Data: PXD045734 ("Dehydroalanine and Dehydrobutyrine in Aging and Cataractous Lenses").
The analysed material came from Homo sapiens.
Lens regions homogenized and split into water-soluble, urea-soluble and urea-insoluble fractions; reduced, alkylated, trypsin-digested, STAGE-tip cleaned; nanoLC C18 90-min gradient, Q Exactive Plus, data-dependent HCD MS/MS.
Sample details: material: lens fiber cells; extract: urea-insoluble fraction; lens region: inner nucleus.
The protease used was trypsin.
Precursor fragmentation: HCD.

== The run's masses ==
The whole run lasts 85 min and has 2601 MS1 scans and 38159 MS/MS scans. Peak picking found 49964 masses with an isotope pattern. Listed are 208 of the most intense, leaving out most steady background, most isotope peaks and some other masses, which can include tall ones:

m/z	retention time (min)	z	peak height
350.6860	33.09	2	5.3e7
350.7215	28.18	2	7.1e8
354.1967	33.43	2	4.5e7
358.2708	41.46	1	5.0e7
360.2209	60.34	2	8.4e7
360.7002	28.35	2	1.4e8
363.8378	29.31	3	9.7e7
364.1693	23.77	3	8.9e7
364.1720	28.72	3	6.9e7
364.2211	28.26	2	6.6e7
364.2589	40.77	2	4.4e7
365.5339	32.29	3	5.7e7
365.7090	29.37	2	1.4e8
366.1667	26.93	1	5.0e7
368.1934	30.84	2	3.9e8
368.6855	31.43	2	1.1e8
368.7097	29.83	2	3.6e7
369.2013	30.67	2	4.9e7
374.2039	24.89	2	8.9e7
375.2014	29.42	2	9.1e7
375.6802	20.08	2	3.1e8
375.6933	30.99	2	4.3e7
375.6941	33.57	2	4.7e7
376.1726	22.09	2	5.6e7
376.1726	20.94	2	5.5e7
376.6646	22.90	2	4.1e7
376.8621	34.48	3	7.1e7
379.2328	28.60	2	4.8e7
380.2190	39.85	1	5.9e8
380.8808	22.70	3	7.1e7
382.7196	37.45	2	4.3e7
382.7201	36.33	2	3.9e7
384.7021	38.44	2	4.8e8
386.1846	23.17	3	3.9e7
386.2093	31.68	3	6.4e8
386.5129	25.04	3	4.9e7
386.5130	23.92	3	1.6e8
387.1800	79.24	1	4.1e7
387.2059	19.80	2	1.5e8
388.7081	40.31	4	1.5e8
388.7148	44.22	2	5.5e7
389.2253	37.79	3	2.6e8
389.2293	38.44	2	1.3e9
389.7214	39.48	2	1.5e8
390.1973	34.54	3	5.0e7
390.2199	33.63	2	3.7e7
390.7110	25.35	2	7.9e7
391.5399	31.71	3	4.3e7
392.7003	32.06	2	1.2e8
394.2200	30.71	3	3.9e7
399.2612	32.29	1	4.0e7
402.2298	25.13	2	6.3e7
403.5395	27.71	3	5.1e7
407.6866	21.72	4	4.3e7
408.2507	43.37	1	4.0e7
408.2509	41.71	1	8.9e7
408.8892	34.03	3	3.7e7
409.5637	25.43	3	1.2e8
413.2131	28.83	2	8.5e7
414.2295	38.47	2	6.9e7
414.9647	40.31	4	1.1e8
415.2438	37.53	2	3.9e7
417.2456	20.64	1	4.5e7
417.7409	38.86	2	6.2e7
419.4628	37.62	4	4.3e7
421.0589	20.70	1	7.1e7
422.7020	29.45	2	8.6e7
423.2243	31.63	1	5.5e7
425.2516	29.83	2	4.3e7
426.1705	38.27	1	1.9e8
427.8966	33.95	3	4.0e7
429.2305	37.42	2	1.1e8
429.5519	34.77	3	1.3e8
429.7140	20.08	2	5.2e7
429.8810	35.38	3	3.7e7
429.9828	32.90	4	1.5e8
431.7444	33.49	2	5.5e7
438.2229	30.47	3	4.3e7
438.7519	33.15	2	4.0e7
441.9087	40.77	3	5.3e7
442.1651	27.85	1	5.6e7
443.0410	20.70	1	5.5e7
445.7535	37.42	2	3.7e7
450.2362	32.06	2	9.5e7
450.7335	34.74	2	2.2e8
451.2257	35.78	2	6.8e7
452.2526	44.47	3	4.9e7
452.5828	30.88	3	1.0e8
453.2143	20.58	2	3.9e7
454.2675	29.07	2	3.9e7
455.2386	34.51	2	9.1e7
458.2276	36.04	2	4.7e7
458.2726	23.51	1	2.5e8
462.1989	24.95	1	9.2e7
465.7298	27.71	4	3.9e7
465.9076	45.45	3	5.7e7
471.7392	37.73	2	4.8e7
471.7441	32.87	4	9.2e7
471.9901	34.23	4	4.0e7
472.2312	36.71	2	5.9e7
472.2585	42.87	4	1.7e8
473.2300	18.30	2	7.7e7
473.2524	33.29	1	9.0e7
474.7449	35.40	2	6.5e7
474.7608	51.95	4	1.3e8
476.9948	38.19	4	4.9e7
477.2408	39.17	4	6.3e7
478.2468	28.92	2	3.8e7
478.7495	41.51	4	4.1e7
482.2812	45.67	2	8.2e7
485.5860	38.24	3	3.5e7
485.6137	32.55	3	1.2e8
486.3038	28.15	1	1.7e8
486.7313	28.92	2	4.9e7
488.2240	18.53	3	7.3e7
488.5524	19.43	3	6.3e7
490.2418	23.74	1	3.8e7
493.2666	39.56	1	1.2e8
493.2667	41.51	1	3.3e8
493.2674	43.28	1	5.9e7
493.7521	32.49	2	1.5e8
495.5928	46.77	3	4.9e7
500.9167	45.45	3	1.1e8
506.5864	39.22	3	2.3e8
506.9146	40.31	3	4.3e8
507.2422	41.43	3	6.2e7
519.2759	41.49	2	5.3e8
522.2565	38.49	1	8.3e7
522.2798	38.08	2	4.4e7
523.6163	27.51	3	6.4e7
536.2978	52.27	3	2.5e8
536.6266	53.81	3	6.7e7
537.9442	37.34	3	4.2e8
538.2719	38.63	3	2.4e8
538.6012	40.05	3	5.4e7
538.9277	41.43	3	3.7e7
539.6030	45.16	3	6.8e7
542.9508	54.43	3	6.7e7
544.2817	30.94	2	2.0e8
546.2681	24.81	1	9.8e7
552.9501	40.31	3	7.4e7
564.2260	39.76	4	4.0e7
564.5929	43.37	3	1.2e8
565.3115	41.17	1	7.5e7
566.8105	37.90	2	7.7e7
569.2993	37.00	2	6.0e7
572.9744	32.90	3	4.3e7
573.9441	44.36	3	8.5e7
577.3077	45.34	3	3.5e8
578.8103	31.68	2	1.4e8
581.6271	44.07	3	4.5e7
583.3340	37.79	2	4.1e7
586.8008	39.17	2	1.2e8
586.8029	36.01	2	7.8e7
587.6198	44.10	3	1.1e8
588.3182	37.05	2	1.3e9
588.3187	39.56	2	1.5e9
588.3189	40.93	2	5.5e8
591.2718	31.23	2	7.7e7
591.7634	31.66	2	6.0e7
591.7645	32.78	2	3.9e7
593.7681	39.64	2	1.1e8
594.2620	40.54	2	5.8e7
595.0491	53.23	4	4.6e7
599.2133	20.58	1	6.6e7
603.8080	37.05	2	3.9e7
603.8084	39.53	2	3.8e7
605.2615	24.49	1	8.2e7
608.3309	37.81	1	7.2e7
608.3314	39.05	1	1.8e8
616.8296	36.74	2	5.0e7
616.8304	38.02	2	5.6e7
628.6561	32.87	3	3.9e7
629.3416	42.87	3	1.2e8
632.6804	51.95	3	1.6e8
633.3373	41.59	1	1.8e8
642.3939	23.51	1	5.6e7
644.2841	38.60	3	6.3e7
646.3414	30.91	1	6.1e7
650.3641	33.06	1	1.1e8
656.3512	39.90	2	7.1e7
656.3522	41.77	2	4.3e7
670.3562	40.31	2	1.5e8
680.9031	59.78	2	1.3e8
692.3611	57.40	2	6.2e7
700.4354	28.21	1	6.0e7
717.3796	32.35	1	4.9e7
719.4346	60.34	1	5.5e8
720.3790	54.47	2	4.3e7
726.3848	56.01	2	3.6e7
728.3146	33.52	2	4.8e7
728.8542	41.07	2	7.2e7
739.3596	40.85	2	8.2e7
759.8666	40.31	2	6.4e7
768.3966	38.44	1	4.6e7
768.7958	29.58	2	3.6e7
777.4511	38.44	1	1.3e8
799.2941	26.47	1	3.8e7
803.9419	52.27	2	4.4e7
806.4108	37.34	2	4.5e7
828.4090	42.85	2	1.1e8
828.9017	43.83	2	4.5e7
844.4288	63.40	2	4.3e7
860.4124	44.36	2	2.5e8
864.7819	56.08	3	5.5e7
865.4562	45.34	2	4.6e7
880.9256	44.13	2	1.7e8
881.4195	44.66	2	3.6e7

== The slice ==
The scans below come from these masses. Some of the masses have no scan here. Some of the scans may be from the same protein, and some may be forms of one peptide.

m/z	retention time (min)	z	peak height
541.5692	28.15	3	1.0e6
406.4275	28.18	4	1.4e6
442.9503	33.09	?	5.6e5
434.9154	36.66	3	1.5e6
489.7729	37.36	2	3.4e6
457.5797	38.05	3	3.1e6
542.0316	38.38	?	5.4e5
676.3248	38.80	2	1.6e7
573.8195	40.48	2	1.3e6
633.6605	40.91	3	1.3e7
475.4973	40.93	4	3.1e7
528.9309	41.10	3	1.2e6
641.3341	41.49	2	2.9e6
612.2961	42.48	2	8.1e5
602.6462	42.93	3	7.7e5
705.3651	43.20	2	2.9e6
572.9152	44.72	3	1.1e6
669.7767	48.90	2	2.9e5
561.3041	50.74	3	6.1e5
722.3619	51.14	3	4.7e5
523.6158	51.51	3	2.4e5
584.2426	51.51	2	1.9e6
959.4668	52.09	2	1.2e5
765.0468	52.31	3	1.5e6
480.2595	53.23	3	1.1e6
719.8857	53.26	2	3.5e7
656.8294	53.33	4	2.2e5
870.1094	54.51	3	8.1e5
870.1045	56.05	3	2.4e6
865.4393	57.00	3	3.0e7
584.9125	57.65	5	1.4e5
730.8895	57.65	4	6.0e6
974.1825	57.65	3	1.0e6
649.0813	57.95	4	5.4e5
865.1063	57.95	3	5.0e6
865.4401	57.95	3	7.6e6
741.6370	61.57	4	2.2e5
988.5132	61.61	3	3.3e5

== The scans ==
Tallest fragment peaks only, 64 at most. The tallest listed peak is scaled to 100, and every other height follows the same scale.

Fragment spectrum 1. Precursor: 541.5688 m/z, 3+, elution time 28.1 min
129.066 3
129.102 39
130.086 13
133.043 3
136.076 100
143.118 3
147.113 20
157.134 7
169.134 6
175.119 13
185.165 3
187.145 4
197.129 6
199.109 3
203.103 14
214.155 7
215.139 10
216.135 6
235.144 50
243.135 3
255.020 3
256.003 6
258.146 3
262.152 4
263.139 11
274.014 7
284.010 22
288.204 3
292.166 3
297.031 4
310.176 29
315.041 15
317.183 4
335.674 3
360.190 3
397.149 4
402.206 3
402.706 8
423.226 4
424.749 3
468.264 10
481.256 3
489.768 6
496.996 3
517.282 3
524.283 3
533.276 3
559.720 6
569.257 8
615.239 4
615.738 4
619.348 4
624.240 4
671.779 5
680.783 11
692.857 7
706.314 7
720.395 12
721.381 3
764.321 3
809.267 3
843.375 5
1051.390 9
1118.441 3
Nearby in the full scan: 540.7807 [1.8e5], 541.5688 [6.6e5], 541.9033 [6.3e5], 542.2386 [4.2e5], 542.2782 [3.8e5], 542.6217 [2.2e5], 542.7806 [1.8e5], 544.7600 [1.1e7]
Identified fragments:
  129.102 y1-H2O
  130.086 y1-NH3
  133.043 imm. C(cam)
  136.076 imm. Y
  147.113 y1
  215.139 internal LE-CO
  235.144 a2
  243.135 internal LE
  263.139 b2
  292.166 y2-H2O
  310.176 y2
  397.149 internal HSGD
  559.720 y9++
  569.257 y5
  615.239 y10-H2O++
  615.738 y10-H2O++ isotope
  624.240 y10++
  671.779 y11-H2O++
  680.783 y11++
  706.314 y6
  843.375 y7
  1118.441 y9
Suggested sequence: YVLEC[Carbamidomethyl]DHHSGDYK
P(correct): 0.99

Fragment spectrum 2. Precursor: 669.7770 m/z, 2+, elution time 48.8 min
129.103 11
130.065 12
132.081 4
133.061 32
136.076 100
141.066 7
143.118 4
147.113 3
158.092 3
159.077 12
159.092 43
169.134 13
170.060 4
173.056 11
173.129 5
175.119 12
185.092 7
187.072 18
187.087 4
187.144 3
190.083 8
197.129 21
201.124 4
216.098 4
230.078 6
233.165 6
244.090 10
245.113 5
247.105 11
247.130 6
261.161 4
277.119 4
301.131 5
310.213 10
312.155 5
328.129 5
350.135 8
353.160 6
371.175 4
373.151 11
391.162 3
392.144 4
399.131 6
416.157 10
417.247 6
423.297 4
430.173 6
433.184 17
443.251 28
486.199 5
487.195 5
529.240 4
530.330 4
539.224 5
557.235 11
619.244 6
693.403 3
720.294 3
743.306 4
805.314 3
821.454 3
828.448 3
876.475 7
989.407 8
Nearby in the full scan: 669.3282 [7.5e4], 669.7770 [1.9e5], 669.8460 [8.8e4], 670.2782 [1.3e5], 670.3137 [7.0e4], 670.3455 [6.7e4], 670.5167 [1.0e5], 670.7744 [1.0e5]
Identified fragments:
  133.061 y1
  136.076 imm. Y
  159.077 a2
  159.092 imm. W
  173.056 y2-NH3
  185.092 internal PS
  187.072 b2
  190.083 y2
  230.078 y3-NH3
  247.105 y3
  301.131 internal WGG
  350.135 b3
  373.151 internal WDA
  416.157 y4-NH3
  430.173 internal DAWG
  433.184 y4
  486.199 internal PSWD
  487.195 y5-NH3
  557.235 internal PSWDA
  619.244 y6
  720.294 b6
  989.407 y9
Suggested sequence: GEYPSWDAWGGN
P(correct): 0.99

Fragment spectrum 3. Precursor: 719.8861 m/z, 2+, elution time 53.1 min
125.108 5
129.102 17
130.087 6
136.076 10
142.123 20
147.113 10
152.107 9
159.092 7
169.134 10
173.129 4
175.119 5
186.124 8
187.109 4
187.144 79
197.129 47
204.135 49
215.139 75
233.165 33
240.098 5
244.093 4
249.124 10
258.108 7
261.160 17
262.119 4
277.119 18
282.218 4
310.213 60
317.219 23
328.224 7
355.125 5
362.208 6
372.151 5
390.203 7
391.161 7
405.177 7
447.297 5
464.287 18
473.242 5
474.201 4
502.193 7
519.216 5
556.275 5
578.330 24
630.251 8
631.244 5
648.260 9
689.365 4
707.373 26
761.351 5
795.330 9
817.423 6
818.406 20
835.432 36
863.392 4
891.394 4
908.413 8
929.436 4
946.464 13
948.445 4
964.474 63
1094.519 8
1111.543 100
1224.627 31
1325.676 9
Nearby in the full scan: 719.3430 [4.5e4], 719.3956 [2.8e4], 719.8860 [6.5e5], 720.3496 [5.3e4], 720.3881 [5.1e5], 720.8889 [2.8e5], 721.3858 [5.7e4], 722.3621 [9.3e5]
Identified fragments:
  129.102 y1-H2O
  130.087 y1-NH3
  147.113 y1
  186.124 y2-H2O
  187.109 y2-NH3
  187.144 a2
  197.129 b2-H2O
  204.135 y2
  215.139 b2
  233.165 internal IF-CO
  240.098 internal EQ-H2O
  244.093 internal EN
  249.124 internal FE-CO
  258.108 internal EQ
  261.160 internal IF
  262.119 internal NF
  277.119 internal FE
  310.213 b3-H2O
  317.219 y3
  328.224 b3
  362.208 internal TIF
  372.151 internal QEN
  390.203 internal IFE
  391.161 internal ENF
  405.177 internal FEQ
  464.287 y4
  556.275 y9++
  578.330 y5
  689.365 y6-H2O
  707.373 y6
  817.423 y7-H2O
  818.406 y7-NH3
  835.432 y7
  946.464 y8-H2O
  964.474 y8
  1094.519 y9-NH3
  1111.543 y9
  1224.627 y10
  1325.676 y11
Suggested sequence: LTIFEQENFLGK
P(correct): 0.99

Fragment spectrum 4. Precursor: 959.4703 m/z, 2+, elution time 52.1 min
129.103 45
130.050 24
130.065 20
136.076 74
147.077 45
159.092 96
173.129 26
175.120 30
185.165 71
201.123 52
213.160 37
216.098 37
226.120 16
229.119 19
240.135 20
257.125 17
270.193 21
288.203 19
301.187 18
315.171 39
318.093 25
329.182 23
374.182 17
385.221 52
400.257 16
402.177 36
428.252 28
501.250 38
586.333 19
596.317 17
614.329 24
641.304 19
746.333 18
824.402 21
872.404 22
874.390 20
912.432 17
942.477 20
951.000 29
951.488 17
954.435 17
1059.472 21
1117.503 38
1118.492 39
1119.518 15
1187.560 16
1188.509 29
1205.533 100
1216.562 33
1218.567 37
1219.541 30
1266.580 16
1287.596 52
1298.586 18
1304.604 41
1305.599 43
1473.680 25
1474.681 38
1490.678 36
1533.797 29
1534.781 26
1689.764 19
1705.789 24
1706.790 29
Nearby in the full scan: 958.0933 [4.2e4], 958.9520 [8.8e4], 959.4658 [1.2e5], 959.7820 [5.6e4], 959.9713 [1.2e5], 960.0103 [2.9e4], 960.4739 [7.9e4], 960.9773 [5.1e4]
Identified fragments:
  130.050 y1-NH3
  147.077 y1
  159.092 imm. W
  185.165 a2
  213.160 b2
  216.098 internal SGA
  257.125 y2-H2O
  329.182 internal LSGA
  400.257 a5
  402.177 internal SGAW
  428.252 b5
  586.333 a6
  596.317 b6-H2O
  614.329 b6
  872.404 y8
  1188.509 y11-NH3
  1205.533 y11
  1304.604 y12
  1305.599 y12 isotope
  1490.678 y13
  1705.789 y16
  1706.790 y16 isotope
Suggested sequence: VLSGAWVGFEHAGFQGQQ
P(correct): 0.90

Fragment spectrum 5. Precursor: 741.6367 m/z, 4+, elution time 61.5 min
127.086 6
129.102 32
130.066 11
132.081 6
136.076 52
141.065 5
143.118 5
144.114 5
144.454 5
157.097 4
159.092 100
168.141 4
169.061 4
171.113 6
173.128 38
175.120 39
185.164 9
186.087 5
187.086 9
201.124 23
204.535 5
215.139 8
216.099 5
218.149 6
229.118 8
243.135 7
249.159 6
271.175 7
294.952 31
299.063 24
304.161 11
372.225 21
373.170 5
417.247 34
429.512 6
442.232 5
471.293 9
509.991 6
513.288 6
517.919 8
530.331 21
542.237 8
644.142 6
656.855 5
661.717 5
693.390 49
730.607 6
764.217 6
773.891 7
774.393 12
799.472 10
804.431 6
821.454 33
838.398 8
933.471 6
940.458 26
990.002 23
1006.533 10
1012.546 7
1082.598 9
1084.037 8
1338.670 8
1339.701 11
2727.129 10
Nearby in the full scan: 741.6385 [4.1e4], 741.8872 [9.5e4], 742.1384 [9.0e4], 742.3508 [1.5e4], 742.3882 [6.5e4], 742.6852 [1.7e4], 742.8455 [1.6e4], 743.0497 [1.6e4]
Identified fragments:
  129.102 internal VG-CO
  136.076 imm. Y
  157.097 internal VG
  159.092 imm. W
  173.128 a2
  175.120 y1
  186.087 internal QG
  201.124 b2
  215.139 internal LE-CO
  216.099 internal SGA
  243.135 internal LE
  271.175 internal K[Carbamyl]V
  304.161 y2
  372.225 b3
  417.247 y3
  471.293 b4
  530.331 y4
  693.390 y5
  773.891 y13++
  774.393 y13++ isotope
  799.472 b8
  804.431 y6-NH3
  821.454 y6
  940.458 y16++
  990.002 y17++
  1006.533 y8
  1338.670 y11
Suggested sequence: SLK[Carbamyl]VLSGAWVGFEHAGFQGQQYILER
P(correct): 0.90

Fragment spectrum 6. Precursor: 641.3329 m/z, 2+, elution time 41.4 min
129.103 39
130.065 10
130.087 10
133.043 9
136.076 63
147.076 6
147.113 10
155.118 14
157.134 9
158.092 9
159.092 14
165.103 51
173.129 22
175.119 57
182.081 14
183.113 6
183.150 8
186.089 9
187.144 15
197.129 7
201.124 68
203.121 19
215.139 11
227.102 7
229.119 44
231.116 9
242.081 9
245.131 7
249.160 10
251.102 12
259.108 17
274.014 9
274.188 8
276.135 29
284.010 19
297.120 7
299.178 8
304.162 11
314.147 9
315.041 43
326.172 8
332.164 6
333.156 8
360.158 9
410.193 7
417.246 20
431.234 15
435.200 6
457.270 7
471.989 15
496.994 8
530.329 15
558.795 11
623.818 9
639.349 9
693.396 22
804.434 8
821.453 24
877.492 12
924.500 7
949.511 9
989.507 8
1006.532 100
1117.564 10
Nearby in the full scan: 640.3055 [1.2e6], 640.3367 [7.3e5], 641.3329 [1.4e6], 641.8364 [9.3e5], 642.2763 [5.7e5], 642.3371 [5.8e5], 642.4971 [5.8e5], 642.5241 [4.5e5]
Against scan 5, the neutral mass is about 1681.87 Da lighter. Shared peaks include that scan's y1, y2, y3, y4, y5, y6 and y8.
Identified fragments:
  136.076 imm. Y
  158.092 y1-NH3
  175.119 y1
  259.108 b2-NH3
  276.135 b2
  304.162 y2
  314.147 internal QGQ
  333.156 b3
  417.246 y3
  530.329 y4
  558.795 y9-H2O++
  693.396 y5
  804.434 y6-NH3
  821.453 y6
  949.511 y7
  989.507 y8-NH3
  1006.532 y8
  1117.564 y9-NH3
Suggested sequence: FQGQQYILER
P(correct): 0.99

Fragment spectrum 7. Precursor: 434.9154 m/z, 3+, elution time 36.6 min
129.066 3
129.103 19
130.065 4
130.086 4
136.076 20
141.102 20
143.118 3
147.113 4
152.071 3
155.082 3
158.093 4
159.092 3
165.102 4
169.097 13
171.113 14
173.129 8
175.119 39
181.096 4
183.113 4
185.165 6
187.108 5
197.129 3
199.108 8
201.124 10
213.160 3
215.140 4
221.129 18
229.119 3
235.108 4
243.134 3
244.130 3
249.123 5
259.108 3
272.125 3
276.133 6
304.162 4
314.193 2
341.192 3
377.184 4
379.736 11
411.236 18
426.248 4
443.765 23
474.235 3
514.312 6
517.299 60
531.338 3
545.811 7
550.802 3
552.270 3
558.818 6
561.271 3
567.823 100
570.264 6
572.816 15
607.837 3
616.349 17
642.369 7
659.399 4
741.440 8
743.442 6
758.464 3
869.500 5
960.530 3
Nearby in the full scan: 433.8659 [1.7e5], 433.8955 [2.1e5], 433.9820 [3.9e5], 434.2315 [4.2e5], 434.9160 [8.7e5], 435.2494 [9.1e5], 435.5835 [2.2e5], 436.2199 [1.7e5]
Identified fragments:
  141.102 a2
  158.093 y1-NH3
  169.097 b2
  171.113 internal PT-CO
  173.129 internal SI-CO
  175.119 y1
  181.096 internal PT-H2O
  183.113 internal SI-H2O
  199.108 internal PT
  201.124 internal SI
  221.129 internal TF-CO
  249.123 internal TF
  276.133 internal FQ
  314.193 y2-NH3
  377.184 internal TFQ
  379.736 y6++
  411.236 y10+++
  443.765 y7++
  474.235 internal PTFQ
  514.312 y4-NH3
  517.299 y8++
  531.338 y4
  558.818 y9-H2O++
  567.823 y9++
  607.837 y10-NH3++
  616.349 y10++
  642.369 y5-NH3
  659.399 y5
  741.440 y6-NH3
  758.464 y6
  869.500 y7-NH3
Suggested sequence: APTFQVQSIRR
P(correct): 0.99

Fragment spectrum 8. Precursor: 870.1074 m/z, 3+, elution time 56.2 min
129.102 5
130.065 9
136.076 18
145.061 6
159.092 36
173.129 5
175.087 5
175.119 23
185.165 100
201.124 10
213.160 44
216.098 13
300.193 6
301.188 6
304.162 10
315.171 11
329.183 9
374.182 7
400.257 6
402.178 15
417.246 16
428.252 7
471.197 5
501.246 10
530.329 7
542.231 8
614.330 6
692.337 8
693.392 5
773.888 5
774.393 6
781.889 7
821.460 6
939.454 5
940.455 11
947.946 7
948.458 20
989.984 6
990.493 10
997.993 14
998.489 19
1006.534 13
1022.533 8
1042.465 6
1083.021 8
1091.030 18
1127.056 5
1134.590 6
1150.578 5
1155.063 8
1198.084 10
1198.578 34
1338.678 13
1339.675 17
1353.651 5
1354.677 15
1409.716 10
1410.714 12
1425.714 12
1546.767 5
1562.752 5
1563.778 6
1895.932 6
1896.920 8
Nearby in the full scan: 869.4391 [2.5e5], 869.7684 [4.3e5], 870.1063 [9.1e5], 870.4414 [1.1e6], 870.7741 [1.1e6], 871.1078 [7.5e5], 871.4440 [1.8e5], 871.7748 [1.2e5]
Against scan 4, the neutral mass is about 690.37 Da heavier. The peaks in common include scan 4's b2, b5 and b6.
Identified fragments:
  136.076 imm. Y
  145.061 internal SG
  159.092 imm. W
  173.129 internal LS-CO
  175.119 y1
  185.165 a2
  201.124 internal LS
  213.160 b2
  216.098 internal SGA
  300.193 b3
  304.162 y2
  329.183 internal LSGA
  400.257 a5
  402.178 internal SGAW
  417.246 y3
  428.252 b5
  530.329 y4
  614.330 b6
  693.392 y5
  781.889 y13++
  821.460 y6
  939.454 y16-H2O++
  948.458 y16++
  997.993 y17++
  998.489 y17++ isotope
  1006.534 y8
  1091.030 y18++
  1134.590 y9
  1155.063 y20++
  1198.578 y21++
  1338.678 y11
  1339.675 y11 isotope
  1409.716 y12
  1410.714 y12 isotope
Suggested sequence: VLSGAWVGFEH[Oxidation]AGFQGQQYILER
P(correct): 0.60
Close rivals: anything else (prob. 0.40)

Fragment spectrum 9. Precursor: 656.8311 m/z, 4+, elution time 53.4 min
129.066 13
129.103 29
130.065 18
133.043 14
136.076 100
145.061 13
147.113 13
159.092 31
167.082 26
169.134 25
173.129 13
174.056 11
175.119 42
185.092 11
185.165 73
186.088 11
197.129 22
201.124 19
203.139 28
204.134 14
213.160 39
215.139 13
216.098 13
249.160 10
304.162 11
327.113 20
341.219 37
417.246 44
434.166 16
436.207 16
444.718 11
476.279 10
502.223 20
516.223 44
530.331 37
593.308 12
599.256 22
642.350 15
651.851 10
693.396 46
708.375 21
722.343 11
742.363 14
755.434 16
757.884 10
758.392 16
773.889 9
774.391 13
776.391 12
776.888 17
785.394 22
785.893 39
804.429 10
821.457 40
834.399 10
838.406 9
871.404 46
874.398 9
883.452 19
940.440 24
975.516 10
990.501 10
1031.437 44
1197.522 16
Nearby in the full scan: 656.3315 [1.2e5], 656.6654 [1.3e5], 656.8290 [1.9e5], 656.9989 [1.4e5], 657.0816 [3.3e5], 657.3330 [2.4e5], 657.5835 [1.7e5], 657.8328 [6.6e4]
Identified fragments:
  136.076 imm. Y
  159.092 imm. W
  175.119 y1
  185.165 a2
  213.160 b2
  216.098 internal SGA
  304.162 y2
  417.246 y3
  434.166 internal SGAW[Dioxidation]
  530.331 y4
  693.396 y5
  773.889 y13++
  774.391 y13++ isotope
  804.429 y6-NH3
  821.457 y6
  838.406 b16++
Suggested sequence: VLSGAW[Dioxidation]VGFEHAGFQGQQYILER
P(correct): 0.35
Close rivals: anything else (prob. 0.65)

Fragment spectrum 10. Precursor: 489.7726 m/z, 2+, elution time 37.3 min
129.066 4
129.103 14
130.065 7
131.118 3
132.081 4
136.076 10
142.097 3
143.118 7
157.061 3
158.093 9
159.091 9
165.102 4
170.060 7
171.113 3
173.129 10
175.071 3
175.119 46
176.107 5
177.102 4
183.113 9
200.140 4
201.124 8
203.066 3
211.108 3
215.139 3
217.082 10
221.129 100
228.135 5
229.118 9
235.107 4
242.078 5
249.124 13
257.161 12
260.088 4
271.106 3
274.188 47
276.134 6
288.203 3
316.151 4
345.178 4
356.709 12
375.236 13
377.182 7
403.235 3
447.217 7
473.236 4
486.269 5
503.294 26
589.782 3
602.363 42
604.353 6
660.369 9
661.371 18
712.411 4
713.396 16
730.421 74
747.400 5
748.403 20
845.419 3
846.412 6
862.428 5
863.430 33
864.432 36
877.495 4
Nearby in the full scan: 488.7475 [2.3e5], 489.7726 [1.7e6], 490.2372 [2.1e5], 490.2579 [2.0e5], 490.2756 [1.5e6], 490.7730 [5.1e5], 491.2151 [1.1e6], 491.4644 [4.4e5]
Identified fragments:
  158.093 y1-NH3
  173.129 internal SI-CO
  175.119 y1
  183.113 internal SI-H2O
  200.140 internal QV-CO
  201.124 internal SI
  221.129 a2
  228.135 internal QV
  249.124 b2
  276.134 internal FQ
  288.203 y2
  356.709 y6-H2O++
  375.236 y3
  377.182 b3
  486.269 y4-NH3
  503.294 y4
  602.363 y5
  712.411 y6-H2O
  713.396 y6-NH3
  730.421 y6
  877.495 y7
Suggested sequence: TFQVQSIR
P(correct): 0.99

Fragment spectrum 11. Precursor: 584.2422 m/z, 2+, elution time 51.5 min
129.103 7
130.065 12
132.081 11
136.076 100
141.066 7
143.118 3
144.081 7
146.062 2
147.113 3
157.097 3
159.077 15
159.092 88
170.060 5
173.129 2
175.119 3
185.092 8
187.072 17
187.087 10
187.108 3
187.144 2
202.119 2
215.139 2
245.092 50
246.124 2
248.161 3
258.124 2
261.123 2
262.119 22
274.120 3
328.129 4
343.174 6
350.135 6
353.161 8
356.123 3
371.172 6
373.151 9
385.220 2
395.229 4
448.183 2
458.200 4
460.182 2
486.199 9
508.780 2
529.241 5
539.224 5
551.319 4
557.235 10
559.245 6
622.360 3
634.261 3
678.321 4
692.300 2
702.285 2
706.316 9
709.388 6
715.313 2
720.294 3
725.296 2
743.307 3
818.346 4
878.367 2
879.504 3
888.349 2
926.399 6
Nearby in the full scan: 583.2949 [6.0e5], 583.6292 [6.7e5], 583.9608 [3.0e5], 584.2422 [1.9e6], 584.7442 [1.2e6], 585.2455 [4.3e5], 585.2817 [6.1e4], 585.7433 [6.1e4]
Relative to scan 2, the neutral mass is about 171.07 Da lighter. The peaks in common include scan 2's b2, b3 and b6. Moved by the same mass: scan 2's y4 to 262.119 (y2 here), y6 to 448.183 (y4 here), y9 to 818.346 (y7 here).
Identified fragments:
  136.076 imm. Y
  157.097 internal PS-CO
  159.077 a2
  159.092 imm. W
  185.092 internal PS
  187.072 b2
  246.124 internal SW-CO
  258.124 internal AW
  261.123 internal YP
  262.119 y2
  274.120 internal SW
  350.135 b3
  353.161 internal PSW-H2O
  371.172 internal PSW
  373.151 internal WDA
  448.183 y4
  460.182 internal SWDA
  486.199 internal PSWD
  557.235 internal PSWDA
  634.261 y5
  692.300 a6
  702.285 b6-H2O
  720.294 b6
  818.346 y7
  888.349 b8-H2O
Suggested sequence: GEYPSWDAWG
P(correct): 0.70
Close rivals: anything else (prob. 0.30)

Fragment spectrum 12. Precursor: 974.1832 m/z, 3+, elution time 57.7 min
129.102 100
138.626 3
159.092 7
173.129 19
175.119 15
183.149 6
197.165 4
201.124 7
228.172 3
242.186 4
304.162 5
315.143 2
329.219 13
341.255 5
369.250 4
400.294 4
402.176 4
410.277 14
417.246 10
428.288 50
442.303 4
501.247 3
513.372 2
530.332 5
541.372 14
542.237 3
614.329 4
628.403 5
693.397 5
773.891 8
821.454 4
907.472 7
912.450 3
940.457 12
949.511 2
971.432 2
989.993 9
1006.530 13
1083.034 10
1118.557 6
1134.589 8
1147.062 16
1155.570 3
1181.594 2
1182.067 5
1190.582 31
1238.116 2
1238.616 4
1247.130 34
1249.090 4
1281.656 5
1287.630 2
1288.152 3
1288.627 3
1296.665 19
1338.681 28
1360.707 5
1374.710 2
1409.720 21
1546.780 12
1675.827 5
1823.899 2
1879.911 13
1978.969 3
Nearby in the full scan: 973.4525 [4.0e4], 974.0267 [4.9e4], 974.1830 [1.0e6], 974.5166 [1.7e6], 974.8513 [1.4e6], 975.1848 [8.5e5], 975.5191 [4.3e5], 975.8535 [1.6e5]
Against scan 5, this peptide measures about 42.99 Da lighter. Recurring here: that scan's y4, y5, y6, y8, y11, y13++, y16++ and y17++.
Identified fragments:
  159.092 imm. W
  173.129 a2
  175.119 y1
  201.124 b2
  228.172 internal KV
  242.186 internal LK
  304.162 y2
  329.219 b3
  341.255 internal LKV
  400.294 a4
  402.176 internal SGAW
  410.277 b4-H2O
  417.246 y3
  428.288 b4
  530.332 y4
  541.372 b5
  628.403 b6
  693.397 y5
  773.891 y13++
  821.454 y6
  907.472 y24+++
  940.457 y16++
  949.511 y7
  989.993 y17++
  1006.530 y8
  1083.034 y18++
  1118.557 y19++
  1134.589 y9
  1147.062 y20++
  1182.067 y21-NH3++
  1190.582 y21++
  1238.116 y22-H2O++
  1238.616 y22-NH3++
  1247.130 y22++
  1281.656 y10
  1288.152 y23-NH3++
  1296.665 y23++
  1338.681 y11
  1360.707 y24++
  1409.720 y12
  1546.780 y13
  1675.827 y14
  1879.911 y16
  1978.969 y17
Suggested sequence: SLKVLSGAWVGFEHAGFQGQQYILER
P(correct): 0.99

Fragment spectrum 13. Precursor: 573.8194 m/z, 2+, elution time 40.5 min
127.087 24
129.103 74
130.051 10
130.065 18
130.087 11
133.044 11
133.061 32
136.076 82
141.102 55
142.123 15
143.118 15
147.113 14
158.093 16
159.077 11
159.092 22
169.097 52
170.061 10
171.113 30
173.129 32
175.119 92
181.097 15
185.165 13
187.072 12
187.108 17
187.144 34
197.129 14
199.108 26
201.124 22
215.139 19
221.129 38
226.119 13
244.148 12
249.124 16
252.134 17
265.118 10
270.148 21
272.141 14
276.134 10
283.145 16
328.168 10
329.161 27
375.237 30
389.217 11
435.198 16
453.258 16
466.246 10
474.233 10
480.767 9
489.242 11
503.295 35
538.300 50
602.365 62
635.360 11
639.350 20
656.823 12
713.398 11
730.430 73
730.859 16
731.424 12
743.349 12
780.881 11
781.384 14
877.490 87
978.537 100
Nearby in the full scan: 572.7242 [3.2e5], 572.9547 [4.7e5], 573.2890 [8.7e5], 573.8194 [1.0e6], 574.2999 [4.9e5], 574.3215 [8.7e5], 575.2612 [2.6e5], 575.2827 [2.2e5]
Relative to scan 7, the neutral mass is about 156.10 Da lighter. The peaks in common include scan 7's b2 and y1. Shifted by that mass, divided by the ion's charge: scan 7's y4 to 375.237 (y3 here), y5 to 503.295 (y4 here), y6 to 602.365 (y5 here), y10++ to 538.300 (y9++ here).
Identified fragments:
  141.102 a2
  158.093 y1-NH3
  169.097 b2
  171.113 internal PT-CO
  173.129 internal SI-CO
  175.119 y1
  181.097 internal PT-H2O
  199.108 internal PT
  201.124 internal SI
  221.129 internal TF-CO
  249.124 internal TF
  252.134 b3-H2O
  270.148 b3
  276.134 internal FQ
  375.237 y3
  474.233 internal PTFQ
  480.767 y8-H2O++
  503.295 y4
  538.300 y9++
  602.365 y5
  713.398 y6-NH3
  730.430 y6
  877.490 y7
  978.537 y8
Suggested sequence: APTFQVQSIR
P(correct): 0.99

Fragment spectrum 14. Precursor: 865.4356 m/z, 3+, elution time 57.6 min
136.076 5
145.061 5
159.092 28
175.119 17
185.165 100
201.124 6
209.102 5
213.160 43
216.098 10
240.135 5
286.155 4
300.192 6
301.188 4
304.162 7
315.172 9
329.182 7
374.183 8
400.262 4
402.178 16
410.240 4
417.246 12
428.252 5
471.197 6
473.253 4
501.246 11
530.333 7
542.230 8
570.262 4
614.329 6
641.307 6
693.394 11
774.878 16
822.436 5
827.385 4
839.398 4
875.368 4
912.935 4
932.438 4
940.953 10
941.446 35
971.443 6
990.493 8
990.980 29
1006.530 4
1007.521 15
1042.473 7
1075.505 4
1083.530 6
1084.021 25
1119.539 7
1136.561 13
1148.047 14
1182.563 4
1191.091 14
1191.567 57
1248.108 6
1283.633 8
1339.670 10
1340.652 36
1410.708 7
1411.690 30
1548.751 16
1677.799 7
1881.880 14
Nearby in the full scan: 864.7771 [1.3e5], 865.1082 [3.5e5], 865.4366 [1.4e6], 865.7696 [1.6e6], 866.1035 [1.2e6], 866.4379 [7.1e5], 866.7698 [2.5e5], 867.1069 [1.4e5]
Relative to scan 12, the neutral mass is about 326.24 Da lighter. Recurring here: that scan's y1, y2, y3, y4 and y5. Shifted by that mass, divided by the ion's charge: that scan's y22++ to 1084.021 (y18++ here).
Identified fragments:
  136.076 imm. Y
  145.061 internal SG
  159.092 imm. W
  175.119 y1
  185.165 a2
  201.124 internal LS
  209.102 internal HA
  213.160 b2
  216.098 internal SGA
  286.155 y2-H2O
  300.192 b3
  304.162 y2
  329.182 internal LSGA
  402.178 internal SGAW
  410.240 b5-H2O
  417.246 y3
  428.252 b5
  471.197 internal GFEH
  530.333 y4
  614.329 b6
  693.394 y5
  774.878 y13++
  822.436 y6
  839.398 y14++
  912.935 y15++
  932.438 y16-H2O++
  941.446 y16++
  990.493 y8-NH3
  990.980 y17++
  1007.521 y8
  1075.505 y18-NH3++
  1084.021 y18++
  1119.539 y19++
  1136.561 y9
  1148.047 y20++
  1182.563 y21-H2O++
  1191.567 y21++
  1248.108 y22++
  1283.633 y10
  1340.652 y11
  1411.690 y12
  1548.751 y13
  1677.799 y14
  1881.880 y16
Suggested sequence: VLSGAWVGFEHAGFQ[Deamidated]GQQ[Deamidated]YILER
P(correct): 0.98

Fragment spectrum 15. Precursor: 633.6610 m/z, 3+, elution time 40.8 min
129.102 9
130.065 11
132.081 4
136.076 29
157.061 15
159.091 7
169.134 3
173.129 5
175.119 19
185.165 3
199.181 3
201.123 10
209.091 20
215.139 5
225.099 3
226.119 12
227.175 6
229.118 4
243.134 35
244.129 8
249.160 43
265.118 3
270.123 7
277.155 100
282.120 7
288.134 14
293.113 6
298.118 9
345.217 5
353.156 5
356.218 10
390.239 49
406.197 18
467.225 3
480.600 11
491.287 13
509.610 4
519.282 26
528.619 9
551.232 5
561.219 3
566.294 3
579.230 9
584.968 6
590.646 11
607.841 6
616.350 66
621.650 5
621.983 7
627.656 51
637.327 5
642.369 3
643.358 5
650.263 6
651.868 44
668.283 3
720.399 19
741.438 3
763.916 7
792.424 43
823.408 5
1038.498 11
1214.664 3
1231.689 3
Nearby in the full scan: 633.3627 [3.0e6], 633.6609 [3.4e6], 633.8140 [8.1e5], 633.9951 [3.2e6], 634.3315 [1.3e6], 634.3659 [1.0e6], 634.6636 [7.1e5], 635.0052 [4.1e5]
Identified fragments:
  159.091 imm. W
  175.119 y1
  282.120 internal GSH
  288.134 a2
  298.118 b2-H2O
  353.156 internal GSHA
  509.610 y13+++
  528.619 y14+++
  579.230 b5-H2O
  590.646 y15+++
  607.841 y10-NH3++
  616.350 y10++
  627.656 precursor-H2O+++
  642.369 y5-NH3
  643.358 y11-NH3++
  650.263 b6-H2O
  651.868 y11++
  668.283 b6
  720.399 y12++
  741.438 y6-NH3
  763.916 y13++
  792.424 y14++
  1214.664 y10-NH3
  1231.689 y10
Suggested sequence: EWGSHAPTFQVQSIRR
P(correct): 0.90

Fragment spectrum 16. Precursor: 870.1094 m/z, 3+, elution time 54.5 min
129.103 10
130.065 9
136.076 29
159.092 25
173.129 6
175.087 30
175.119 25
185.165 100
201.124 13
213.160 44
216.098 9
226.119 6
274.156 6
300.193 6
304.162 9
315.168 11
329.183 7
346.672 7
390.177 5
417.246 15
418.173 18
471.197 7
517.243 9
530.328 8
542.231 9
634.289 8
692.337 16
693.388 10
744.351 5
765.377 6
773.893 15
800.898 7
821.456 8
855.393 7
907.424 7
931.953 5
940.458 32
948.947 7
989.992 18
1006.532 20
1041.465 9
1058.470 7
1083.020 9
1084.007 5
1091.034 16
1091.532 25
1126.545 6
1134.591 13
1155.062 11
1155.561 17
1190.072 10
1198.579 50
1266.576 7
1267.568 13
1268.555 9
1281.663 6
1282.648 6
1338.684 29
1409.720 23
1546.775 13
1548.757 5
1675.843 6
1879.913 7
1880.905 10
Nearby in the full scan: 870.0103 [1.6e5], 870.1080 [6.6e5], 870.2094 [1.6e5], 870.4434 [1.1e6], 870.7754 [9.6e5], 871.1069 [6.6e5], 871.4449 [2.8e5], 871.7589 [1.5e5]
Relative to scan 14, the neutral mass is about 14.02 Da heavier. The peaks in common include that scan's b2, b3, y1, y2, y3, y4 and y5. Shifted by that mass, divided by the ion's charge: scan 14's y18++ to 1091.034, y19++ to 1126.545, y20++ to 1155.062, y21++ to 1198.579.
Identified fragments:
  136.076 imm. Y
  159.092 imm. W
  173.129 internal LS-CO
  175.119 y1
  185.165 a2
  201.124 internal LS
  213.160 b2
  216.098 internal SGA
  300.193 b3
  304.162 y2
  329.183 internal LSGA
  390.177 internal GFQG
  417.246 y3
  418.173 internal SGAW[Oxidation]
  471.197 internal GFEH
  530.328 y4
  693.388 y5
  765.377 y13-NH3++
  773.893 y13++
  821.456 y6
  931.953 y16-NH3++
  940.458 y16++
  989.992 y17++
  1006.532 y8
  1091.034 y18++
  1091.532 y18++ isotope
  1126.545 y19++
  1134.591 y9
  1155.062 y20++
  1155.561 y20++ isotope
  1190.072 y21-NH3++
  1198.579 y21++
  1281.663 y10
  1338.684 y11
  1409.720 y12
  1546.775 y13
  1879.913 y16
  1880.905 y16 isotope
Suggested sequence: VLSGAW[Oxidation]VGFEHAGFQGQQYILER
P(correct): 0.75
Close rivals: anything else (prob. 0.25)

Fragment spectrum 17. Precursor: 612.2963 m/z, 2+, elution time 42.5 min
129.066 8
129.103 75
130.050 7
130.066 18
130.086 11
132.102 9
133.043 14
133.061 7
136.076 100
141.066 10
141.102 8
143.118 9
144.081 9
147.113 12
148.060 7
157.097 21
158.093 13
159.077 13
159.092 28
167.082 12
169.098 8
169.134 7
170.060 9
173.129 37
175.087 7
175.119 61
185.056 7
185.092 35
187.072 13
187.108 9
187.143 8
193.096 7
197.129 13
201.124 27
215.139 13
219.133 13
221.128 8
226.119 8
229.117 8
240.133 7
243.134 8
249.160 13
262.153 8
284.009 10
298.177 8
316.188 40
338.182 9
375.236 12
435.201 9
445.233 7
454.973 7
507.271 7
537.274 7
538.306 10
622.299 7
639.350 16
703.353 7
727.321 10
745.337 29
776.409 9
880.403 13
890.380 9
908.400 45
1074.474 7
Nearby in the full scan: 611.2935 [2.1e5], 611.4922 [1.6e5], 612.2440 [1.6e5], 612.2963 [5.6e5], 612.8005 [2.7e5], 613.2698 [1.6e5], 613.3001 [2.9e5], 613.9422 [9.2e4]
Identified fragments:
  132.102 y1
  136.076 imm. Y
  169.098 b2-NH3
  201.124 y2-H2O
  219.133 y2
  298.177 y3-H2O
  316.188 y3
  727.321 b7-H2O
  745.337 b7
  880.403 a8
  908.400 b8
  1074.474 b10-H2O
Suggested sequence: KGELSDDYPSL
P(correct): 0.85
Close rivals: anything else (prob. 0.15)

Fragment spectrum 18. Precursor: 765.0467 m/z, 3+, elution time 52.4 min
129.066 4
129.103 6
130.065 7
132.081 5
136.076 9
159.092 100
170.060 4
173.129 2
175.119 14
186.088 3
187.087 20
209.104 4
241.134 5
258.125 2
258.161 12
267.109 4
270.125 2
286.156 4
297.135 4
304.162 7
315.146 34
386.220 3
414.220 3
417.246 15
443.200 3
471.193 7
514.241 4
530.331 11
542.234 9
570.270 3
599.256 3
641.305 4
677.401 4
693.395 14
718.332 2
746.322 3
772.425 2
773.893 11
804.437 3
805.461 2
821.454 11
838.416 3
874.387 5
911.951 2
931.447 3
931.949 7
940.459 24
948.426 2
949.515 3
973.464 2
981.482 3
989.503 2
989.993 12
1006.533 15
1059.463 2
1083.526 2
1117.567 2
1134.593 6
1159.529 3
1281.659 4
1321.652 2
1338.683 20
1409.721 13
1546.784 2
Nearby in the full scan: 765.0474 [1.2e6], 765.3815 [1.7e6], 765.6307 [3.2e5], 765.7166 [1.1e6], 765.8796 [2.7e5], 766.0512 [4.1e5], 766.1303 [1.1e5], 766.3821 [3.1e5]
Compared with scan 12, the neutral mass is about 627.41 Da lighter. The peaks in common include that scan's y9, y10, y11, y12, y13, y13++, y16++ and y17++.
Identified fragments:
  129.066 b2
  136.076 imm. Y
  159.092 imm. W
  175.119 y1
  186.088 internal QG
  209.104 internal HA
  258.125 internal AW
  258.161 internal WV-CO
  267.109 internal EH
  286.156 internal WV
  297.135 b3-H2O
  304.162 y2
  315.146 b3
  417.246 y3
  530.331 y4
  693.395 y5
  773.893 y13++
  821.454 y6
  838.416 y14++
  911.951 y15++
  931.447 y16-H2O++
  931.949 y16-NH3++
  940.459 y16++
  949.515 y7
  981.482 y17-NH3++
  989.503 y8-NH3
  989.993 y17++
  1006.533 y8
  1117.567 y9-NH3
  1134.593 y9
  1159.529 b11
  1281.659 y10
  1321.652 y11-NH3
  1338.683 y11
  1409.721 y12
  1546.784 y13
Suggested sequence: GAWVGFEHAGFQGQQYILER
P(correct): 0.99

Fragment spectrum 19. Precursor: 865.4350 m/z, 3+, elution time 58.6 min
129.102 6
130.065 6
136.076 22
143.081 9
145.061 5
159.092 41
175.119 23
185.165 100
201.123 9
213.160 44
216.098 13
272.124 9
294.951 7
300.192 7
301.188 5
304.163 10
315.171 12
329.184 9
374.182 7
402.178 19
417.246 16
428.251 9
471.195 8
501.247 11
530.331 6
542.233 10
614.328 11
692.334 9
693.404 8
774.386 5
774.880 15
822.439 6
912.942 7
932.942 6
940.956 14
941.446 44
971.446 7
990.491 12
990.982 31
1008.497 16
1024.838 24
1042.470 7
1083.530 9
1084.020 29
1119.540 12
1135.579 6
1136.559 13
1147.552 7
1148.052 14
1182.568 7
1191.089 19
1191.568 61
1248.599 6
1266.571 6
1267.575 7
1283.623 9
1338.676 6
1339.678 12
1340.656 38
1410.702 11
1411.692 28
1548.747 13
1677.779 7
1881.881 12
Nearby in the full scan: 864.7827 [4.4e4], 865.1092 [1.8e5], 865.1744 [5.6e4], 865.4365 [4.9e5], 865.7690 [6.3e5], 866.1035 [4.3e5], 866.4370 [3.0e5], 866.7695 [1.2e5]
Same precursor as scan 14. A modification may sit on another residue here, which would move the fragments between the two sites. Shared peaks include scan 14's y15++, y16, y16++, y17++, y18++, y19++, y20++ and y21++.
Identified fragments:
  136.076 imm. Y
  145.061 internal SG
  159.092 imm. W
  175.119 y1
  185.165 a2
  201.123 internal LS
  213.160 b2
  216.098 internal SGA
  300.192 b3
  304.163 y2
  329.184 internal LSGA
  402.178 internal SGAW
  417.246 y3
  428.251 b5
  530.331 y4
  614.328 b6
  693.404 y5
  774.880 y13++
  822.439 y6
  912.942 y15++
  932.942 y16-NH3++
  941.446 y16++
  990.491 y8-H2O
  990.982 y17++
  1008.497 y8
  1084.020 y18++
  1119.540 y19++
  1136.559 y9
  1148.052 y20++
  1182.568 y21-H2O++
  1191.568 y21++
  1283.623 y10
  1340.656 y11
  1411.692 y12
  1548.747 y13
  1677.779 y14
  1881.881 y16
Suggested sequence: VLSGAWVGFEHAGFQGQ[Deamidated]Q[Deamidated]YILER
P(correct): 0.95

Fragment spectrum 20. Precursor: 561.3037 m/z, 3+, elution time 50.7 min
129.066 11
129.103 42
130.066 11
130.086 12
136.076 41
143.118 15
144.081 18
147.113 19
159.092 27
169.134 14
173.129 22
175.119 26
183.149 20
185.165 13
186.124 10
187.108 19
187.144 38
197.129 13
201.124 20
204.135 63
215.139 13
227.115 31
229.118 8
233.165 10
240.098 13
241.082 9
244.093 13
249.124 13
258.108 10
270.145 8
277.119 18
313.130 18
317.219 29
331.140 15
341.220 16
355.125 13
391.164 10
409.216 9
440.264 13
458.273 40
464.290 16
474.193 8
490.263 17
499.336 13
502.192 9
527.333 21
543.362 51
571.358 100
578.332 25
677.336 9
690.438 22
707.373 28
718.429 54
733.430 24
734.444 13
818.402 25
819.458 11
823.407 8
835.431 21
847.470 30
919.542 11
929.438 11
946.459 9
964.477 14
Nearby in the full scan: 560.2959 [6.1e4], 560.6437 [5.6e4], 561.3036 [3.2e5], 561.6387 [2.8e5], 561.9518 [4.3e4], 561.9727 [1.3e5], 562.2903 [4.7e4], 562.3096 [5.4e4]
Compared with scan 3, the neutral mass is about 243.13 Da heavier. Shared peaks include that scan's y1, y2, y3, y4, y5, y6, y7 and y8. Shifted by that mass: scan 3's b2 to 458.273 (b4 here), b3 to 571.358 (b5 here).
Identified fragments:
  129.103 y1-H2O
  130.086 y1-NH3
  147.113 y1
  186.124 y2-H2O
  187.108 y2-NH3
  187.144 internal LT-CO
  197.129 internal LT-H2O
  204.135 y2
  215.139 internal LT
  227.115 b2-NH3
  240.098 internal EQ-H2O
  244.093 internal EN
  249.124 internal FE-CO
  258.108 internal EQ
  277.119 internal FE
  317.219 y3
  391.164 internal ENF
  409.216 y7-H2O++
  440.264 b4-H2O
  458.273 b4
  464.290 y4
  543.362 a5
  571.358 b5
  578.332 y5
  707.373 y6
  718.429 b6
  818.402 y7-NH3
  835.431 y7
  847.470 b7
  946.459 y8-H2O
  964.477 y8
Suggested sequence: SRLTIFEQENFLGK
P(correct): 0.99

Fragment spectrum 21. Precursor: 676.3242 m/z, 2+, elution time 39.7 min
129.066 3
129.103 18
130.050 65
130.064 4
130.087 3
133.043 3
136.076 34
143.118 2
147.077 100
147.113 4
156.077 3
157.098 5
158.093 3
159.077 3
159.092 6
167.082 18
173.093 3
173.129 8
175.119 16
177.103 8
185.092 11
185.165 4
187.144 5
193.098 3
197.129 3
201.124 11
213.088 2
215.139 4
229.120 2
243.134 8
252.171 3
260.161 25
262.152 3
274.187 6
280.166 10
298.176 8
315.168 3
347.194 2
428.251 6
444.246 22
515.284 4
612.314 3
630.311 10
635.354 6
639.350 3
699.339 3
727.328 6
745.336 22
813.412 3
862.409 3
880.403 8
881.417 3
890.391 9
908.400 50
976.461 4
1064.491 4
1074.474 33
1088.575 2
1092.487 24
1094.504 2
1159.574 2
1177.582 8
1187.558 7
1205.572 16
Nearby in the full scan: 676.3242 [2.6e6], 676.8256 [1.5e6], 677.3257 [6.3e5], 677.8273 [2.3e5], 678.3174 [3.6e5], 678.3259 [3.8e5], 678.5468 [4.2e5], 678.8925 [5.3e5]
Relative to scan 17, this peptide measures about 128.06 Da heavier. The peaks in common include scan 17's b7 and b8. Moved by the same mass: scan 17's y1 to 260.161 (y2 here), y2 to 347.194 (y3 here), y3 to 444.246 (y4 here).
Identified fragments:
  129.066 y1-H2O
  130.050 y1-NH3
  136.076 imm. Y
  147.077 y1
  157.098 internal PS-CO
  167.082 internal PS-H2O
  173.129 internal LS-CO
  185.092 internal PS
  201.124 internal LS
  243.134 y2-NH3
  260.161 y2
  280.166 internal PSL-H2O
  298.176 internal PSL
  315.168 b3
  347.194 y3
  428.251 b4
  444.246 y4
  515.284 b5
  630.311 b6
  727.328 b7-H2O
  745.336 b7
  880.403 a8
  890.391 b8-H2O
  908.400 b8
  1064.491 a10
  1074.474 b10-H2O
  1092.487 b10
  1177.582 a11
  1187.558 b11-H2O
  1205.572 b11
Suggested sequence: KGELSDDYPSLQ
P(correct): 0.99

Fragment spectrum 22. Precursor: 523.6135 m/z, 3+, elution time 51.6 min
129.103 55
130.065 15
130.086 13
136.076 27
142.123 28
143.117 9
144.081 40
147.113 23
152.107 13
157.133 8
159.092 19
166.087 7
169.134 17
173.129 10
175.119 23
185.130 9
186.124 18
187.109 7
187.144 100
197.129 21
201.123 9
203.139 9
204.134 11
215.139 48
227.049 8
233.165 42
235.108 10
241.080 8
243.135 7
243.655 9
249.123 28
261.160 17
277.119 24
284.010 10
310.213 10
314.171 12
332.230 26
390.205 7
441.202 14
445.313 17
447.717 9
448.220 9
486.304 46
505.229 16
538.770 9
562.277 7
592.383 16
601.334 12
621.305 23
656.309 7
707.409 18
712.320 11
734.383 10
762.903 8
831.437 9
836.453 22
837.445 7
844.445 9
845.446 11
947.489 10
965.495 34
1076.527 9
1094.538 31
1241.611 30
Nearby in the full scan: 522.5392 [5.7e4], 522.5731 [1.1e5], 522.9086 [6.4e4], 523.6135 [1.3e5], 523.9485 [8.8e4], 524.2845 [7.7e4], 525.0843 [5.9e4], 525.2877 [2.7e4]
Against scan 3, the neutral mass is about 130.06 Da heavier. Shared peaks include scan 3's b2 and y1. Moved by the same mass, divided by the ion's charge: scan 3's y7 to 965.495 (y8 here), y8 to 1094.538 (y9 here), y9 to 1241.611 (y10 here), y9++ to 621.305 (y10++ here).
Identified fragments:
  129.103 y1-H2O
  130.086 y1-NH3
  147.113 y1
  187.144 a2
  197.129 b2-H2O
  215.139 b2
  310.213 b3-H2O
  332.230 y3
  390.205 internal IFE
  445.313 y4
  505.229 internal EN[Deamidated]FL
  538.770 y9-H2O++
  592.383 y5
  621.305 y10++
  707.409 y6
  836.453 y7
  947.489 y8-H2O
  965.495 y8
  1076.527 y9-H2O
  1094.538 y9
  1241.611 y10
Suggested sequence: LTIFEQ[Deamidated]EN[Deamidated]FLGKK
P(correct): 0.98

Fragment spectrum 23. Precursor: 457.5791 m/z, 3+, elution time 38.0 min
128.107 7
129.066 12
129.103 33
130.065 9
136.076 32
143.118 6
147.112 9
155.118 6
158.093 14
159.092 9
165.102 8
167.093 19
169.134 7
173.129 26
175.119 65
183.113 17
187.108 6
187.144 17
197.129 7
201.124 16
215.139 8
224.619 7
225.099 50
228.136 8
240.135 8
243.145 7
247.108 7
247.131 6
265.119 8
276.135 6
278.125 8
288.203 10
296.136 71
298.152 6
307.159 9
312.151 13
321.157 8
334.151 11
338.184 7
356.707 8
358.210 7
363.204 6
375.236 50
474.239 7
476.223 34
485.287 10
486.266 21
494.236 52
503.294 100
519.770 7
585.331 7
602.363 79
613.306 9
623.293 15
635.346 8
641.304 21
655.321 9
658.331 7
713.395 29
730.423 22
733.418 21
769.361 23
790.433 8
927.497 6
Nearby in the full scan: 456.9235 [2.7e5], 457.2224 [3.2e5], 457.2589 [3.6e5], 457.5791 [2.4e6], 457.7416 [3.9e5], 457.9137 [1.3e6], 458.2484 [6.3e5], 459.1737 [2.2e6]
Relative to scan 13, this peptide measures about 224.09 Da heavier. Recurring here: scan 13's y1, y3, y4, y5 and y6. Shifted by that mass: scan 13's b3 to 494.236 (b5 here).
Identified fragments:
  158.093 y1-NH3
  173.129 internal SI-CO
  175.119 y1
  183.113 internal SI-H2O
  201.124 internal SI
  225.099 b2
  228.136 internal QV
  243.145 y4-H2O++
  276.135 internal FQ
  278.125 b3-H2O
  288.203 y2
  296.136 b3
  312.151 b6-H2O++
  321.157 b6++
  356.707 y6-H2O++
  358.210 y3-NH3
  375.236 y3
  474.239 internal PTFQ
  476.223 b5-H2O
  485.287 y4-H2O
  486.266 y4-NH3
  494.236 b5
  503.294 y4
  585.331 y5-NH3
  602.363 y5
  613.306 a6
  623.293 b6-H2O
  641.304 b6
  713.395 y6-NH3
  730.423 y6
  769.361 b7
Suggested sequence: SHAPTFQVQSIR
P(correct): 0.99

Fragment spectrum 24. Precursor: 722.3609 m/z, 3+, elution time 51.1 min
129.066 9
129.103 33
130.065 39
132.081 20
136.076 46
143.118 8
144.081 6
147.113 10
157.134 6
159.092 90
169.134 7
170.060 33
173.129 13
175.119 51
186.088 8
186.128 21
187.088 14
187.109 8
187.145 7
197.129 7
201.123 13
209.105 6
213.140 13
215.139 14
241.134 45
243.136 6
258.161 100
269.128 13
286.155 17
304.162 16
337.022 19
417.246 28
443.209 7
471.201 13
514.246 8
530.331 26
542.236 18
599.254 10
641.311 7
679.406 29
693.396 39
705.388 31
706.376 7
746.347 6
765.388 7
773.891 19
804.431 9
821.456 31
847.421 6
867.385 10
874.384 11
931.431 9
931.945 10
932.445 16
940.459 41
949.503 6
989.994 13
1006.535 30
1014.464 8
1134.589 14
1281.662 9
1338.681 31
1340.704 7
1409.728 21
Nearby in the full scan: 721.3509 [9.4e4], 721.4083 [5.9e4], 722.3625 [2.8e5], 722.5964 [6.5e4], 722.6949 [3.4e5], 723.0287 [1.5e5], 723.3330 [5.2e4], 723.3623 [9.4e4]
Compared with scan 18, the neutral mass is about 128.06 Da lighter. The peaks in common include scan 18's y8, y9, y10, y11, y12, y13++, y16++ and y17++.
Identified fragments:
  129.066 internal AG
  136.076 imm. Y
  159.092 imm. W
  175.119 y1
  186.088 internal QG
  209.105 internal HA
  215.139 internal LE-CO
  243.136 internal LE
  258.161 a2
  286.155 b2
  304.162 y2
  417.246 y3
  471.201 internal GFEH
  530.331 y4
  693.396 y5
  773.891 y13++
  804.431 y6-NH3
  821.456 y6
  931.945 y16-NH3++
  932.445 y16-NH3++ isotope
  940.459 y16++
  949.503 y7
  989.994 y17++
  1006.535 y8
  1134.589 y9
  1281.662 y10
  1338.681 y11
  1409.728 y12
Suggested sequence: WVGFEHAGFQGQQYILER
P(correct): 0.99

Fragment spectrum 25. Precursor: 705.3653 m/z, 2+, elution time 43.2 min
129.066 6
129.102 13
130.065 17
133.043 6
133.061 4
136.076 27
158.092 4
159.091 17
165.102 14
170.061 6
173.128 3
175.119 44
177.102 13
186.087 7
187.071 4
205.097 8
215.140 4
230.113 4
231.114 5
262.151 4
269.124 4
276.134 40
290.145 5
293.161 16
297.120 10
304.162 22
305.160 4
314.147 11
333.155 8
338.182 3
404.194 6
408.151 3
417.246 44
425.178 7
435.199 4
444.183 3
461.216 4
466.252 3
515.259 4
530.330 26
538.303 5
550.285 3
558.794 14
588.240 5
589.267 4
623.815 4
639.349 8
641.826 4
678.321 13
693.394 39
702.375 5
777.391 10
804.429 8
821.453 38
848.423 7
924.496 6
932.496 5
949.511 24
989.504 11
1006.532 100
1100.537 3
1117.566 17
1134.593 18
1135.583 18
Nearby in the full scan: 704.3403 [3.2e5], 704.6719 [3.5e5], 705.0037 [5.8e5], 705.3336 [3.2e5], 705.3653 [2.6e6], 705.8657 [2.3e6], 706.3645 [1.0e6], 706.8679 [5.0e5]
Against scan 6, this peptide measures about 128.06 Da heavier. Shared peaks include that scan's y1, y2, y3, y4, y5, y6, y7 and y8. Moved by the same mass: that scan's b2 to 404.194 (b4 here), b3 to 461.216 (b5 here).
Identified fragments:
  129.066 b2
  136.076 imm. Y
  158.092 y1-NH3
  175.119 y1
  177.102 internal GF-CO
  186.087 internal QG
  205.097 internal GF
  276.134 b3
  304.162 y2
  314.147 internal QGQ
  333.155 internal GFQ
  404.194 b4
  417.246 y3
  461.216 b5
  466.252 y7-H2O++
  530.330 y4
  558.794 y9-H2O++
  693.394 y5
  804.429 y6-NH3
  821.453 y6
  949.511 y7
  989.504 y8-NH3
  1006.532 y8
  1117.566 y9-NH3
  1134.593 y9
Suggested sequence: AGFQGQQYILER
P(correct): 0.99

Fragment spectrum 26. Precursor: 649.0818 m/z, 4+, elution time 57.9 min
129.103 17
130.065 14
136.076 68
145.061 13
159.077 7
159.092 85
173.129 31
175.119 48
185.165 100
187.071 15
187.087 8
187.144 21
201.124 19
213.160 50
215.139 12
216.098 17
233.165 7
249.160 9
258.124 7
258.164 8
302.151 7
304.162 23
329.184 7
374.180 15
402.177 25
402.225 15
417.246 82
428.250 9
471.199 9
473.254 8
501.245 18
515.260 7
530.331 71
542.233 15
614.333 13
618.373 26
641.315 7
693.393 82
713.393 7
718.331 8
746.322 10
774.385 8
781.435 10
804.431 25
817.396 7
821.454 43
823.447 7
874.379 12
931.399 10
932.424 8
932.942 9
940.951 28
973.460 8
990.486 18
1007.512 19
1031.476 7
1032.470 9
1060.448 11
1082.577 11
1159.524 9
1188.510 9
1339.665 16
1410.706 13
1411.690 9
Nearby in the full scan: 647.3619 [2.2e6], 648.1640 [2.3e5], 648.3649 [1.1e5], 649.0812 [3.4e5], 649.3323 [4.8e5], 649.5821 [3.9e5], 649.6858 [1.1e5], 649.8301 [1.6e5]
Against scan 19, the neutral mass is about 0.99 Da lighter. Recurring here: that scan's b2, b5, b6, y1, y2, y3, y4 and y5. Moved by the same mass, divided by the ion's charge: scan 19's y6 to 821.454, y8 to 1007.512, y11 to 1339.665, y12 to 1410.706, y13++ to 774.385.
Identified fragments:
  136.076 imm. Y
  145.061 internal SG
  159.077 internal GQ[Deamidated]-CO
  159.092 imm. W
  173.129 internal LS-CO
  175.119 y1
  185.165 a2
  187.071 internal GQ[Deamidated]
  201.124 internal LS
  213.160 b2
  216.098 internal SGA
  258.124 internal AW
  304.162 y2
  329.184 internal LSGA
  402.177 internal SGAW
  402.225 y6-H2O++
  417.246 y3
  428.250 b5
  471.199 internal GFEH
  530.331 y4
  614.333 b6
  693.393 y5
  713.393 b7
  774.385 y13++
  804.431 y6-NH3
  821.454 y6
  940.951 y16++
  990.486 y17++
  1007.512 y8
  1339.665 y11
  1410.706 y12
Suggested sequence: VLSGAWVGFEHAGFQGQ[Deamidated]QYILER
P(correct): 0.85
Close rivals: VLSGAWVGFEHAGFQ[Deamidated]GQQYILER (prob. 0.05)
The site of the modification is ambiguous.

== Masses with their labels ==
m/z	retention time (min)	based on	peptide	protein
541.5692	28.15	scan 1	YVLEC[Carbamidomethyl]DHHSGDYK	CRYBA4
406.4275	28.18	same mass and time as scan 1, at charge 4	YVLEC[Carbamidomethyl]DHHSGDYK	CRYBA4
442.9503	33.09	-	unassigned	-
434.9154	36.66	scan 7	APTFQVQSIRR	CRYBA4
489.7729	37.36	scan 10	TFQVQSIR	CRYBA4
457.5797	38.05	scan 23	SHAPTFQVQSIR	CRYBA4
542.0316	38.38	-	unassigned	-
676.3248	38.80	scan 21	KGELSDDYPSLQ	CRYBA4
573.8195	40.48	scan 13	APTFQVQSIR	CRYBA4
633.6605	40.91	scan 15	EWGSHAPTFQVQSIRR	CRYBA4
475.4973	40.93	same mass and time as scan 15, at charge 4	EWGSHAPTFQVQSIRR	CRYBA4
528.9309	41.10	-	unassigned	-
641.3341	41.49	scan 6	FQGQQYILER	CRYBA4
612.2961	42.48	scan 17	KGELSDDYPSL	CRYBA4
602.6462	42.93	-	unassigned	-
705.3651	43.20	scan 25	AGFQGQQYILER	CRYBA4
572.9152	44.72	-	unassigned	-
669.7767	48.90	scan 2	GEYPSWDAWGGN	CRYBA4
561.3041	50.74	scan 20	SRLTIFEQENFLGK	CRYBA4
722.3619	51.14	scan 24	WVGFEHAGFQGQQYILER	CRYBA4
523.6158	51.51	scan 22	LTIFEQ[Deamidated]EN[Deamidated]FLGKK	CRYBA4
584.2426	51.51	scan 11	GEYPSWDAWG (uncertain)	CRYBA4, if the peptide is right
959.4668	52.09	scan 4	VLSGAWVGFEHAGFQGQQ	CRYBA4
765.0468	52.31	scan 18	GAWVGFEHAGFQGQQYILER	CRYBA4
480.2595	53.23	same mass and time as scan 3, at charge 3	LTIFEQENFLGK	CRYBA4
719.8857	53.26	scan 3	LTIFEQENFLGK	CRYBA4
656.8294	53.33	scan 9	VLSGAW[Dioxidation]VGFEHAGFQGQQYILER (only a guess)	CRYBA4, if the peptide is right
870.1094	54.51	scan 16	VLSGAW[Oxidation]VGFEHAGFQGQQYILER (uncertain)	CRYBA4, if the peptide is right
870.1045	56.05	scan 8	VLSGAWVGFEH[Oxidation]AGFQGQQYILER (uncertain)	CRYBA4, if the peptide is right
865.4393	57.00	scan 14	VLSGAWVGFEHAGFQ[Deamidated]GQQ[Deamidated]YILER	CRYBA4
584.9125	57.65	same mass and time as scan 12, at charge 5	SLKVLSGAWVGFEHAGFQGQQYILER	CRYBA4
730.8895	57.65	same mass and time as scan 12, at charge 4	SLKVLSGAWVGFEHAGFQGQQYILER	CRYBA4
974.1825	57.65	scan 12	SLKVLSGAWVGFEHAGFQGQQYILER	CRYBA4
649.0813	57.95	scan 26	VLSGAWVGFEHAGFQGQ[Deamidated]QYILER (site uncertain)	CRYBA4
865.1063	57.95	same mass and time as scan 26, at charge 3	VLSGAWVGFEHAGFQGQ[Deamidated]QYILER (site uncertain)	CRYBA4
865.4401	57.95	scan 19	VLSGAWVGFEHAGFQGQ[Deamidated]Q[Deamidated]YILER	CRYBA4
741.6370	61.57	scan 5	SLK[Carbamyl]VLSGAWVGFEHAGFQGQQYILER	CRYBA4
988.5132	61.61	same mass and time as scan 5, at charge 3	SLK[Carbamyl]VLSGAWVGFEHAGFQGQQYILER	CRYBA4

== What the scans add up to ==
- Scans 1, 2, 3, 4, 5, 6, 7, 10, 12, 13, 14, 15, 17, 18, 19, 20, 21, 22, 23, 24, 25 and 26: 19 peptides of Beta-crystallin A4 (CRYBA4, P53673). These scans cover residues 46-83, 105-130, 162-174 and 178-193 of its 196 residues. Scans 8, 9, 11 and 16 may belong here too.